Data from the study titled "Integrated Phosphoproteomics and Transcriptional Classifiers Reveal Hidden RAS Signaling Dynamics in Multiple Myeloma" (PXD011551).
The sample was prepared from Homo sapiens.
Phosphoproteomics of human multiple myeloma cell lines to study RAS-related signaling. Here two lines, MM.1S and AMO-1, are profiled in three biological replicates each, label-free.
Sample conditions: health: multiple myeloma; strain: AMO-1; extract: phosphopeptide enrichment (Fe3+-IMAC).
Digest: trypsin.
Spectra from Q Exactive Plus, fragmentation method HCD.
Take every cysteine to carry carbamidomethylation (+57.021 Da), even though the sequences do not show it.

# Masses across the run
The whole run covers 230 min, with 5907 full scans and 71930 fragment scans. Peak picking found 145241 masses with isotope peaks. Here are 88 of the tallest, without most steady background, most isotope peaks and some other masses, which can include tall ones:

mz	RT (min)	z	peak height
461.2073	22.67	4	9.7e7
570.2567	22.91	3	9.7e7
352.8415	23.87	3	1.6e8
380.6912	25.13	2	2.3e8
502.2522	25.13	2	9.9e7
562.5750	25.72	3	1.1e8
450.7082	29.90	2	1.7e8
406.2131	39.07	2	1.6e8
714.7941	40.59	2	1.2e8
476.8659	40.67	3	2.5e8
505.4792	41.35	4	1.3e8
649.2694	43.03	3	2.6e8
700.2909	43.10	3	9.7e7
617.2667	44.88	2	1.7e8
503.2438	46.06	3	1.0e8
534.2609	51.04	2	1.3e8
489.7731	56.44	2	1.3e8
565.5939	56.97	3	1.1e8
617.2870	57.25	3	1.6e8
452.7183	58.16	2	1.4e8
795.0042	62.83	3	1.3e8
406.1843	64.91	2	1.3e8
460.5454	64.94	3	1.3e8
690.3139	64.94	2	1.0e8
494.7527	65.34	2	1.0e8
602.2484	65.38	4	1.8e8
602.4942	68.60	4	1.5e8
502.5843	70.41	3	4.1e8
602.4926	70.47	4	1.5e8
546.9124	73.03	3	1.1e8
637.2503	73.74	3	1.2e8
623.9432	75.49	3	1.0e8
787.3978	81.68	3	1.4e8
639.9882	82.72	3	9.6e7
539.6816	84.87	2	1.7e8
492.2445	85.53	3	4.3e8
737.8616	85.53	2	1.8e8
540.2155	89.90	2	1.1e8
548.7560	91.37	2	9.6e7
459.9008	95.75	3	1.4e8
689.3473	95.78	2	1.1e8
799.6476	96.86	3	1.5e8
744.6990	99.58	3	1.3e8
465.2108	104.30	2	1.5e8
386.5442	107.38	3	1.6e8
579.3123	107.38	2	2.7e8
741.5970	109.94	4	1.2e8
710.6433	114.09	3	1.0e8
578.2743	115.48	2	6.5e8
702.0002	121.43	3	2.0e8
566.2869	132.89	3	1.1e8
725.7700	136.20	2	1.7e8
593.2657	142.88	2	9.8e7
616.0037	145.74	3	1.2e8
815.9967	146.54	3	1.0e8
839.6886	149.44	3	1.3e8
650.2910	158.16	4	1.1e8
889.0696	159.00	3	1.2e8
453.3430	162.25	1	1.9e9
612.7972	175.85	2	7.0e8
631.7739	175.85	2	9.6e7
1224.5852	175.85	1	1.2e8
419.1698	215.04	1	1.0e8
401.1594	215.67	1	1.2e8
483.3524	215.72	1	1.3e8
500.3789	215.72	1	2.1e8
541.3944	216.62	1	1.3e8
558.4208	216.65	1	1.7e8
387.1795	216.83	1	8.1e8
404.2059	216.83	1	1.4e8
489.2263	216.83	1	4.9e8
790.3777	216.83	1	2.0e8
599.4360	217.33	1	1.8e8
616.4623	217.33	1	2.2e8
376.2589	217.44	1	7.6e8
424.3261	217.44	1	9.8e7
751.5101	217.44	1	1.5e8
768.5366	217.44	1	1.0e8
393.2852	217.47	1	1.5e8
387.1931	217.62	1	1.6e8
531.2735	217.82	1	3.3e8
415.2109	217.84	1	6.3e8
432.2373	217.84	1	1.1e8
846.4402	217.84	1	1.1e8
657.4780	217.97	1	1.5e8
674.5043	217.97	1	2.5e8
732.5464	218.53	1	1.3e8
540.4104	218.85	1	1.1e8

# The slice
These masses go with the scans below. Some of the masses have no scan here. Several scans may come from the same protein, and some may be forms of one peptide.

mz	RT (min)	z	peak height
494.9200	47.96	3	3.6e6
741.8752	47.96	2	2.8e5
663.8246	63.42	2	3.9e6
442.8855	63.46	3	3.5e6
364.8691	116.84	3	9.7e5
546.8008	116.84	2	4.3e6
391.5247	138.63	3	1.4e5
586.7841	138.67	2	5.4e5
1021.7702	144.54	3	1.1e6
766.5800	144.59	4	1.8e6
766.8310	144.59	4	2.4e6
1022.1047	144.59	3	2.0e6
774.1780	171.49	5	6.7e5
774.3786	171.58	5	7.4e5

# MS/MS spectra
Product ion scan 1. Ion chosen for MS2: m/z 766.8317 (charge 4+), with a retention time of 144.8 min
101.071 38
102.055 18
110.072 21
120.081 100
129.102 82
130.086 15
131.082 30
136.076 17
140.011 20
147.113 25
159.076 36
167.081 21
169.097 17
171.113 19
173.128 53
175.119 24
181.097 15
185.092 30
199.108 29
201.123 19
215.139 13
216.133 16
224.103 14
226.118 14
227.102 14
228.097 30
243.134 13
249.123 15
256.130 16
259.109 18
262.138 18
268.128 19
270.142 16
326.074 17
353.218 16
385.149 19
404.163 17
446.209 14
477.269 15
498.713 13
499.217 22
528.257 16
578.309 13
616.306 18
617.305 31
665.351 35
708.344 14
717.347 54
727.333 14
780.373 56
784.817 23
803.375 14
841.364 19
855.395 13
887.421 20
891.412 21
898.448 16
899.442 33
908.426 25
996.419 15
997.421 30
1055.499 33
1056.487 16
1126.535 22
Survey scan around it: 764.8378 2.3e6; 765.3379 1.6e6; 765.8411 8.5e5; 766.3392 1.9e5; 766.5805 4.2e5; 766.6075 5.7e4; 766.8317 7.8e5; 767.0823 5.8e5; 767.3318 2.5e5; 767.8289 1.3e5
Peptide: SAS[Phospho]PTIEAQGTS[Phospho]PAHDNIAFQDSTSKDK via the M+1 peak
Probability: 70%
Alternative assignments: SAS[Phospho]PTIEAQGT[Phospho]SPAHDNIAFQDSTSKDK via the M+1 peak 10%; SAS[Phospho]PT[Phospho]IEAQGTSPAHDNIAFQDSTSKDK via the M+1 peak 5%; something unlisted 15%
These differ only in where the modification sits.
Protein: Inositol 1,4,5-triphosphate receptor associated 2 (IRAG2, Q12912)
Assigned peaks, taking the likeliest candidate: 101.071 immonium Q | 102.055 immonium E | 110.072 immonium H | 120.081 immonium F | 129.102 y1-H2O | 130.086 y1-NH3 | 131.082 a2 | 147.113 y1 | 159.076 b2 | 228.097 b3-H3PO4 | 262.138 y2 | 326.074 b3 | 446.209 y8-NH3 2+ | 477.269 y4 | 528.257 y9 2+ | 578.309 y5 | 665.351 y6 | 780.373 y7 | 803.375 y14 2+ | 887.421 y16 2+ | 891.412 y8-NH3 | 908.426 y8 | 1055.499 y9 | 1126.535 y10

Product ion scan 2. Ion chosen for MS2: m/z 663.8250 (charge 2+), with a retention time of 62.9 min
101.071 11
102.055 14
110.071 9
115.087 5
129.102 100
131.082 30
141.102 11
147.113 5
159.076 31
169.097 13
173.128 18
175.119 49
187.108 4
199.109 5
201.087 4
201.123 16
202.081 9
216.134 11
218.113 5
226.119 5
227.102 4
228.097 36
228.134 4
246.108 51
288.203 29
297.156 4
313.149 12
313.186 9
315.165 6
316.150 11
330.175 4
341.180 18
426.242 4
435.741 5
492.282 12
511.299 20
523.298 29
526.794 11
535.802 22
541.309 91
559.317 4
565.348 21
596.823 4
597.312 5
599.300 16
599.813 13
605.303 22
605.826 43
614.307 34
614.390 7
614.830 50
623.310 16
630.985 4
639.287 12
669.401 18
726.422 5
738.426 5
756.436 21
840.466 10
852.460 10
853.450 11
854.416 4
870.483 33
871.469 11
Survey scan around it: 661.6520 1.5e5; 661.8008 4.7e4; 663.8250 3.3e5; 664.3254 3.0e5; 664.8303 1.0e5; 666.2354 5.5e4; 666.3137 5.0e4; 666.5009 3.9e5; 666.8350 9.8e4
Peptide: SASLNSKPSS[Phospho]LR
Probability: 50%
Alternative assignments: SASLNSKPS[Phospho]SLR 45%
These differ only in where the modification sits.
Protein: Inositol 1,4,5-triphosphate receptor associated 2 (IRAG2, Q12912)
Assigned peaks, taking the likeliest candidate: 131.082 a2 | 159.076 b2 | 173.128 SL-CO internal | 175.119 y1 | 201.123 SL internal | 202.081 NS internal | 216.134 SK internal | 218.113 a3 | 228.097 b3-H2O | 228.134 LN internal | 246.108 b3 | 288.203 y2 | 297.156 SLN-H2O internal | 313.186 SKP internal | 315.165 SLN internal | 330.175 NSK internal | 341.180 b4-H2O | 435.741 y8-H3PO4 2+ | 492.282 y9-H3PO4 2+ | 535.802 y10-H3PO4 2+ | 541.309 y5-H3PO4 | 614.830 prec-H3PO4 2+ | 639.287 y5 | 669.401 y6-H3PO4 | 756.436 y7-H3PO4 | 854.416 y7 | 870.483 y8-H3PO4

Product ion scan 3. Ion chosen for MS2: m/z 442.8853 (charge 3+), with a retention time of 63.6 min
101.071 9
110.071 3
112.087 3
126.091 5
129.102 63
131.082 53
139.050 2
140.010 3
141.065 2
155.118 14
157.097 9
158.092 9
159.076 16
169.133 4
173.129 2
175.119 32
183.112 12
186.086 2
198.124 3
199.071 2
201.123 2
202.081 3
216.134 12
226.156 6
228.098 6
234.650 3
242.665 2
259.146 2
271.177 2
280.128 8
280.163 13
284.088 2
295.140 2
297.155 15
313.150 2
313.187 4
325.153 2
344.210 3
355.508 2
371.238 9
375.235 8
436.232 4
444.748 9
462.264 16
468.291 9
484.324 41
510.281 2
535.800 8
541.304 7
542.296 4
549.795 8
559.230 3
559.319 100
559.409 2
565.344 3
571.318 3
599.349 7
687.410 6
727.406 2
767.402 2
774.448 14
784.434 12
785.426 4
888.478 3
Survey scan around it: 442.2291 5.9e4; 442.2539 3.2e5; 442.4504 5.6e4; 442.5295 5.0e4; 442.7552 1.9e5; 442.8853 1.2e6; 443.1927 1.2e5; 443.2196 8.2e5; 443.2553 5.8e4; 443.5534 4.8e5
Peptide: SAS[Phospho]LNSKPSSLR
Probability: 99%
Protein: Inositol 1,4,5-triphosphate receptor associated 2 (IRAG2, Q12912)
Assigned peaks: 112.087 immonium R-NH3 | 131.082 a2 | 141.065 b2-H2O | 158.092 y1-NH3 | 159.076 b2 | 173.129 SL-CO internal | 175.119 y1 | 183.112 SL-H2O internal | 198.124 SK-H2O internal | 201.123 SL internal | 202.081 NS internal | 216.134 SK internal | 226.156 KP internal | 228.098 b3-H3PO4 | 271.177 y2-NH3 | 280.163 y5 2+ | 313.187 SKP internal | 344.210 y6 2+ | 375.235 y3 | 436.232 y8-NH3 2+ | 444.748 y8 2+ | 462.264 y4 | 535.800 y10-H3PO4 2+ | 541.304 y5-H2O | 542.296 y5-NH3 | 559.319 y5 | 571.318 y11-H3PO4 2+ | 687.410 y6 | 767.402 b8-H3PO4 | 774.448 y7 | 888.478 y8

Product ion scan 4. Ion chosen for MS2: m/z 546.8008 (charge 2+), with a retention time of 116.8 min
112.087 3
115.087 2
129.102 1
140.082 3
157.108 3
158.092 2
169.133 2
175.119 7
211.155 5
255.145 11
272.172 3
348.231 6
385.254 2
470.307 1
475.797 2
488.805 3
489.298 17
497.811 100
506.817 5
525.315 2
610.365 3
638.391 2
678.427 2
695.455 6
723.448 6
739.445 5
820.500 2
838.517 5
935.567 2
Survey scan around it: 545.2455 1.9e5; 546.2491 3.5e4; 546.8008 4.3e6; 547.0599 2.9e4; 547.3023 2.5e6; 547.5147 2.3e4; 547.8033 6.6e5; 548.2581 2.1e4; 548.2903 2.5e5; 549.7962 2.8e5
Peptide: RVTIAS[Phospho]LPR
Probability: 99%
Protein: Inositol 1,4,5-triphosphate receptor associated 2 (IRAG2, Q12912)
Assigned peaks: 112.087 immonium R-NH3 | 157.108 y1-H2O | 158.092 y1-NH3 | 175.119 y1 | 255.145 y2-NH3 | 272.172 y2 | 385.254 y3 | 470.307 b4 | 497.811 prec-H3PO4 2+ | 525.315 y5-H3PO4 | 610.365 b6-H3PO4 | 638.391 y6-H3PO4 | 723.448 b7-H3PO4 | 739.445 y7-H3PO4 | 820.500 b8-H3PO4 | 838.517 y8-H3PO4

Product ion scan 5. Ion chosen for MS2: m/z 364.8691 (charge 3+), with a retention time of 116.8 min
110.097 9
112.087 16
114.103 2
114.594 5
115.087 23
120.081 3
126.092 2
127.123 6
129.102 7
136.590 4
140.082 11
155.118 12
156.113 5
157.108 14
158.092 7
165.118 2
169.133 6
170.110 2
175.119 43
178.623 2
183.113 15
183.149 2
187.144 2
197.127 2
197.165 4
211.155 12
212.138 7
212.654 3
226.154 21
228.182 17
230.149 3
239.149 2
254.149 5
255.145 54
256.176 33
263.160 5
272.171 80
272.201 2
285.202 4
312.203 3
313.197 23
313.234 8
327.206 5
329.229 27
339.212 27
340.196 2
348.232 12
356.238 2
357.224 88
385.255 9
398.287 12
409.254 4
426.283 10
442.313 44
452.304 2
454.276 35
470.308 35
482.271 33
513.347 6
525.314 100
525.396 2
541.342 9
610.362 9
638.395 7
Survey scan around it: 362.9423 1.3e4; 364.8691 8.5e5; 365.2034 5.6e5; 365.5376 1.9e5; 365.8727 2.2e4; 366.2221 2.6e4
The same neutral mass as scan 4, at another charge and at about the same time. The peaks in common include that scan's b4, y1, y2 and y3.
Peptide: RVTIAS[Phospho]LPR
Probability: 99%
Protein: Inositol 1,4,5-triphosphate receptor associated 2 (IRAG2, Q12912)
Assigned peaks: 112.087 immonium R-NH3 | 120.081 b2-NH3 2+ | 136.590 y2 2+ | 157.108 y1-H2O | 158.092 y1-NH3 | 170.110 b3-H2O 2+ | 175.119 y1 | 228.182 a2 | 239.149 b2-NH3 | 255.145 y2-NH3 | 256.176 b2 | 263.160 y5-H3PO4 2+ | 272.171 y2 | 329.229 a3 | 339.212 b3-H2O | 340.196 b3-NH3 | 357.224 b3 | 385.255 y3 | 442.313 a4 | 454.276 y4-H3PO4 | 470.308 b4 | 513.347 a5 | 525.314 y5-H3PO4 | 541.342 b5 | 610.362 b6-H3PO4 | 638.395 y6-H3PO4

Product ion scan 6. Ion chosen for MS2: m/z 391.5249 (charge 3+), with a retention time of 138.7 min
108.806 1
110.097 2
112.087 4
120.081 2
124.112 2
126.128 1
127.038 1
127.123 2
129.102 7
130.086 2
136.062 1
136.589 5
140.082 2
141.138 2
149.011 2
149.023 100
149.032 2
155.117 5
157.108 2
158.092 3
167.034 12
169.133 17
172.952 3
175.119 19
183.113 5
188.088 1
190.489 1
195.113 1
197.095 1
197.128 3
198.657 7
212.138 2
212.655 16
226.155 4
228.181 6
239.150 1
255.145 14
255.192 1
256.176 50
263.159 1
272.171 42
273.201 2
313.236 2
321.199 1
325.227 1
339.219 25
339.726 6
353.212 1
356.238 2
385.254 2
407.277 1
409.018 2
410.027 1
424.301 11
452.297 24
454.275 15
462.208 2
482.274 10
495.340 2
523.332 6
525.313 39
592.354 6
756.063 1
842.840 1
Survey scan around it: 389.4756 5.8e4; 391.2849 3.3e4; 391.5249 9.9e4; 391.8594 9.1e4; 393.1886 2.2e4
Relative to scan 4, the neutral mass is about 79.97 Da heavier. Recurring here: that scan's y1, y2 and y3.
Peptide: RVT[Phospho]IAS[Phospho]LPR
Probability: 99%
Protein: Inositol 1,4,5-triphosphate receptor associated 2 (IRAG2, Q12912)
Assigned peaks: 112.087 immonium R-NH3 | 120.081 b2-NH3 2+ | 136.589 y2 2+ | 157.108 y1-H2O | 158.092 y1-NH3 | 175.119 y1 | 228.181 a2 | 239.150 b2-NH3 | 255.145 y2-NH3 | 256.176 b2 | 263.159 y5-H3PO4 2+ | 272.171 y2 | 385.254 y3 | 452.297 b4-H3PO4 | 454.275 y4-H3PO4 | 523.332 b5-H3PO4 | 525.313 y5-H3PO4

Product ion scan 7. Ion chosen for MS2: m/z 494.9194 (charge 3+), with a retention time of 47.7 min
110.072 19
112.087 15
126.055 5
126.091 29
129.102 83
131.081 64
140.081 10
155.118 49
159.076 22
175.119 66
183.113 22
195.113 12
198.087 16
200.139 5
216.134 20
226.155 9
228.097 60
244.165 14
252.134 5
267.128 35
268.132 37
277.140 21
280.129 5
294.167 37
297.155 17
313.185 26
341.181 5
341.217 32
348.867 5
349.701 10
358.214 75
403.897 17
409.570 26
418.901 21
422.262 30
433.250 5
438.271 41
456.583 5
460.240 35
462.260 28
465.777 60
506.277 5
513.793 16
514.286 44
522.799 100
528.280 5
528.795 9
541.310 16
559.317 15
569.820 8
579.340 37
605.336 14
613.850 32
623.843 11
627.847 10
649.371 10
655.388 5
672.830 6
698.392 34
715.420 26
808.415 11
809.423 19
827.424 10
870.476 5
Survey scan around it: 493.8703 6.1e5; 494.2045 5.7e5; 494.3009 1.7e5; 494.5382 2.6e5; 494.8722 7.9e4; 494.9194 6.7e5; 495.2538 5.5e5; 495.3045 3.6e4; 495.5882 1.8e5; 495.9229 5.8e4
Against scan 3, the neutral mass is about 156.10 Da heavier. The peaks in common include that scan's b2 and y1. Shifted by that mass, divided by the ion's charge: scan 3's y5 to 715.420 (y6 here), y5 2+ to 358.214 (y6 2+ here), y6 2+ to 422.262 (y7 2+ here), y8 2+ to 522.799 (y9 2+ here).
Peptide: SAS[Phospho]LNSKPSSLRR
Probability: 99%
Protein: Inositol 1,4,5-triphosphate receptor associated 2 (IRAG2, Q12912)
Assigned peaks: 112.087 immonium R-NH3 | 131.081 a2 | 159.076 b2 | 175.119 y1 | 216.134 SK internal | 226.155 KP internal | 228.097 b3-H3PO4 | 313.185 SKP internal | 341.181 b4-H3PO4 | 349.701 y6-NH3 2+ | 358.214 y6 2+ | 422.262 y7 2+ | 462.260 prec-H3PO4 3+ | 465.777 y8 2+ | 513.793 y9-H2O 2+ | 514.286 y9-NH3 2+ | 522.799 y9 2+ | 541.310 PSSLR internal | 579.340 y10 2+ | 613.850 y11-H3PO4 2+ | 649.371 y12-H3PO4 2+ | 698.392 y6-NH3 | 715.420 y6

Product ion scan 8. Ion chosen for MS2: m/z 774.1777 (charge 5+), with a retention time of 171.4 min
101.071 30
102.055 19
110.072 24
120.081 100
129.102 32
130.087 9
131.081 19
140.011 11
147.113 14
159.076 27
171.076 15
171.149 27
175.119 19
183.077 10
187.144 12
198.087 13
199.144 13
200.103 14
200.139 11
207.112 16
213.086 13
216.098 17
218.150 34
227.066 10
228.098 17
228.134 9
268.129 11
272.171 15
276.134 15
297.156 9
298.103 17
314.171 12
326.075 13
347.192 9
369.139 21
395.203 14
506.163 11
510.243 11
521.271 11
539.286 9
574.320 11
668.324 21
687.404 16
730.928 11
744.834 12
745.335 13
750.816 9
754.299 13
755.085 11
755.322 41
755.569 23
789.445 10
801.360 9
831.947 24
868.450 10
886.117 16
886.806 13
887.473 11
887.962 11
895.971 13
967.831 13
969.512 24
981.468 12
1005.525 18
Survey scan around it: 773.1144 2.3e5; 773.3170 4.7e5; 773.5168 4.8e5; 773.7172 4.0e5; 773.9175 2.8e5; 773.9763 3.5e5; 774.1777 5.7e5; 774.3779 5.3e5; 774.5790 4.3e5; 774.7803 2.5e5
Peptide: SAS[Phospho]PTIEAQGTSPAHDNIAFQDSTSKDKTILNLEAK via the M+1 peak
Probability: 80%
Alternative assignments: something unlisted 20%
Protein: Inositol 1,4,5-triphosphate receptor associated 2 (IRAG2, Q12912), if the peptide is right
Assigned peaks: 101.071 immonium Q | 102.055 immonium E | 110.072 immonium H | 120.081 immonium F | 129.102 y1-H2O | 130.087 y1-NH3 | 131.081 a2 | 147.113 y1 | 159.076 b2 | 200.103 AQ internal | 200.139 y2-H2O | 218.150 y2 | 228.098 b3-H3PO4 | 228.134 NI internal | 276.134 FQ internal | 314.171 IEA internal | 326.075 b3 | 347.192 y3 | 506.163 b5-H2O | 539.286 b6-H3PO4 | 574.320 y5 | 668.324 b7-H3PO4 | 687.404 y6 | 831.947 y15 2+ | 886.117 y24 3+ | 887.473 y16-NH3 2+ | 895.971 y16 2+ | 967.831 y27 3+ | 969.512 y17 2+

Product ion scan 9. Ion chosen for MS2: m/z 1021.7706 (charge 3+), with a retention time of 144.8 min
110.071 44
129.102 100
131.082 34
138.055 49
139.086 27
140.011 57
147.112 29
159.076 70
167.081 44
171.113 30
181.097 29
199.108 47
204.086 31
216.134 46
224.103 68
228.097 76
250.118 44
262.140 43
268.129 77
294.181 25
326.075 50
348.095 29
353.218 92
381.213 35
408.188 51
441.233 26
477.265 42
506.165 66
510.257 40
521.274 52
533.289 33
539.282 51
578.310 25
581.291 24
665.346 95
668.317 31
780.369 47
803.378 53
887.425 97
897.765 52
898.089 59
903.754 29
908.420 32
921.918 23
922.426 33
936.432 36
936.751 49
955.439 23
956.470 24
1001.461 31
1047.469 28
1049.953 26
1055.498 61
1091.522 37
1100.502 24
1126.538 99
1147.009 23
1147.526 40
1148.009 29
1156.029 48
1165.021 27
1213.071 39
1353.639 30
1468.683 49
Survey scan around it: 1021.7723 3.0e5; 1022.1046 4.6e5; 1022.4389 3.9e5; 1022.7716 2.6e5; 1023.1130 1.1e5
Peptide: SAS[Phospho]PTIEAQGTS[Phospho]PAHDNIAFQDSTSKDK
Probability: 95%
Protein: Inositol 1,4,5-triphosphate receptor associated 2 (IRAG2, Q12912)
Assigned peaks: 110.071 immonium H | 129.102 y1-H2O | 131.082 a2 | 147.112 y1 | 159.076 b2 | 171.113 PT-CO internal | 181.097 PT-H2O internal | 199.108 PT internal | 216.134 SK internal | 228.097 b3-H3PO4 | 262.140 y2 | 326.075 b3 | 441.233 PTIE internal | 477.265 y4 | 506.165 b5-H2O | 539.282 b6-H3PO4 | 578.310 y5 | 665.346 y6 | 668.317 b7-H3PO4 | 780.369 y7 | 803.378 y14 2+ | 887.425 y16 2+ | 908.420 y8 | 921.918 y17-H3PO4 2+ | 922.426 y17-H3PO4 2+ M+1 | 1049.953 y19 2+ | 1055.498 y9 | 1100.502 y21-H3PO4 2+ | 1126.538 y10 | 1165.021 y22-H3PO4 2+ | 1468.683 y13

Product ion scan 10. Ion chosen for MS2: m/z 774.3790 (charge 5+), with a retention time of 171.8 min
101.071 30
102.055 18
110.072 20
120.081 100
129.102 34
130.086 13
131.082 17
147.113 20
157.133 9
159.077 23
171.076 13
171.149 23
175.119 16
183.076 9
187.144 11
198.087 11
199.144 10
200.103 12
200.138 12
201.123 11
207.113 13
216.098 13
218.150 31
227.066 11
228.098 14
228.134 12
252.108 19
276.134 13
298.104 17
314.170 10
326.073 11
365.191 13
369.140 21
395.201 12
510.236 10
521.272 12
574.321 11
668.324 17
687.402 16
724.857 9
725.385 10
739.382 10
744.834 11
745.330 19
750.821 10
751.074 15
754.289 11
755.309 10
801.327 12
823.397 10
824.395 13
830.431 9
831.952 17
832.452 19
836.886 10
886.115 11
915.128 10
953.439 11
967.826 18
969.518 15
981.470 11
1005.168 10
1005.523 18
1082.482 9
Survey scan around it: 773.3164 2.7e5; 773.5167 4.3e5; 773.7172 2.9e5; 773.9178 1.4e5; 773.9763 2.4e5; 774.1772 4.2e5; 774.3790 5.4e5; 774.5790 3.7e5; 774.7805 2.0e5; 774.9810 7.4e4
Peptide: SAS[Phospho]PTIEAQGTSPAHDNIAFQDSTSKDKTILNLEAK via the M+2 peak
Probability: 65%
Alternative assignments: SASPTIEAQGTS[Phospho]PAHDNIAFQDSTSKDKTILNLEAK via the M+2 peak 10%; something unlisted 25%
These differ only in where the modification sits.
Protein: Inositol 1,4,5-triphosphate receptor associated 2 (IRAG2, Q12912), if the peptide is right
Assigned peaks, taking the likeliest candidate: 101.071 immonium Q | 102.055 immonium E | 110.072 immonium H | 120.081 immonium F | 129.102 y1-H2O | 130.086 y1-NH3 | 131.082 a2 | 147.113 y1 | 159.077 b2 | 200.138 y2-H2O | 201.123 y2-NH3 | 218.150 y2 | 228.098 b3-H3PO4 | 314.170 IEA internal | 326.073 b3 | 574.321 y5 | 668.324 b7-H3PO4 | 687.402 y6 | 831.952 y15 2+ | 832.452 y15 2+ M+1 | 886.115 y24 3+ | 915.128 y25 3+ | 967.826 y27 3+ | 969.518 y17 2+

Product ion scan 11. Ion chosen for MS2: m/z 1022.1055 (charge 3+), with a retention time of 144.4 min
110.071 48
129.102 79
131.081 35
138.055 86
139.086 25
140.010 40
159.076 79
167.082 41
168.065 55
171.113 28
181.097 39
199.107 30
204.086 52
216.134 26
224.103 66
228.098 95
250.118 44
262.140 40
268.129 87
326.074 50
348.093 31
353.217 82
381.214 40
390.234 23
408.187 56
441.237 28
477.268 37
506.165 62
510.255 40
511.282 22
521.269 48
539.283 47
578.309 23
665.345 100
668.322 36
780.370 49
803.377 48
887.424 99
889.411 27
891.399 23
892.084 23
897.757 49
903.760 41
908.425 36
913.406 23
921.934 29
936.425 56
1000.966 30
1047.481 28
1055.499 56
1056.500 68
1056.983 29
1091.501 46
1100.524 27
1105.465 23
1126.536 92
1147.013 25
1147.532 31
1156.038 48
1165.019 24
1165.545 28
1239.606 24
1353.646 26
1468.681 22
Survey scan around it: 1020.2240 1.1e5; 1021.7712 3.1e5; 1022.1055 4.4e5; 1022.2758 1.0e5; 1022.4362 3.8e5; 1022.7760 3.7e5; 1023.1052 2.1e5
Peptide: SAS[Phospho]PTIEAQGTS[Phospho]PAHDNIAFQDSTSKDK via the M+1 peak
Probability: 95%
Protein: Inositol 1,4,5-triphosphate receptor associated 2 (IRAG2, Q12912)
Assigned peaks: 110.071 immonium H | 129.102 y1-H2O | 131.081 a2 | 159.076 b2 | 171.113 PT-CO internal | 181.097 PT-H2O internal | 199.107 PT internal | 216.134 SK internal | 228.098 b3-H3PO4 | 262.140 y2 | 326.074 b3 | 390.234 y3 | 477.268 y4 | 506.165 b5-H2O | 539.283 b6-H3PO4 | 578.309 y5 | 665.345 y6 | 668.322 b7-H3PO4 | 780.370 y7 | 803.377 y14 2+ | 887.424 y16 2+ | 891.399 y8-NH3 | 908.425 y8 | 921.934 y17-H3PO4 2+ | 1000.966 y19-H3PO4 2+ | 1055.499 y9 | 1056.500 y9 M+1 | 1100.524 y21-H3PO4 2+ | 1105.465 b11-H2O | 1126.536 y10 | 1165.019 y22-H3PO4 2+ | 1239.606 y11 | 1353.646 y12 | 1468.681 y13

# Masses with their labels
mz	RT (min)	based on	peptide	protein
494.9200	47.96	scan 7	SAS[Phospho]LNSKPSSLRR	IRAG2
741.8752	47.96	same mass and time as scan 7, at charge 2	SAS[Phospho]LNSKPSSLRR	IRAG2
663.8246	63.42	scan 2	SASLNSKPSS[Phospho]LR (site uncertain)	IRAG2
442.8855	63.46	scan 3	SAS[Phospho]LNSKPSSLR	IRAG2
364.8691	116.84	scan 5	RVTIAS[Phospho]LPR	IRAG2
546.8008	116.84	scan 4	RVTIAS[Phospho]LPR	IRAG2
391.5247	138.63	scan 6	RVT[Phospho]IAS[Phospho]LPR	IRAG2
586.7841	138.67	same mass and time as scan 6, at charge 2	RVT[Phospho]IAS[Phospho]LPR	IRAG2
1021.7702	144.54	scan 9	SAS[Phospho]PTIEAQGTS[Phospho]PAHDNIAFQDSTSKDK	IRAG2
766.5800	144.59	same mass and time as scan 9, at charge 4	SAS[Phospho]PTIEAQGTS[Phospho]PAHDNIAFQDSTSKDK	IRAG2
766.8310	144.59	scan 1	SAS[Phospho]PTIEAQGTS[Phospho]PAHDNIAFQDSTSKDK via the M+1 peak (site uncertain)	IRAG2
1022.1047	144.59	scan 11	SAS[Phospho]PTIEAQGTS[Phospho]PAHDNIAFQDSTSKDK via the M+1 peak	IRAG2
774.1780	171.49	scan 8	SAS[Phospho]PTIEAQGTSPAHDNIAFQDSTSKDKTILNLEAK via the M+1 peak (uncertain)	IRAG2, if the peptide is right
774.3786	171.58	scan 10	SAS[Phospho]PTIEAQGTSPAHDNIAFQDSTSKDKTILNLEAK via the M+2 peak (uncertain)	IRAG2, if the peptide is right

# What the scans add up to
- Scans 1, 2, 3, 4, 5, 6, 7, 9 and 11: 4 peptides of Inositol 1,4,5-triphosphate receptor associated 2 (IRAG2, Q12912). These scans cover residues 129-156 and 361-381 of its 555 residues. Scans 8 and 10 may belong here too.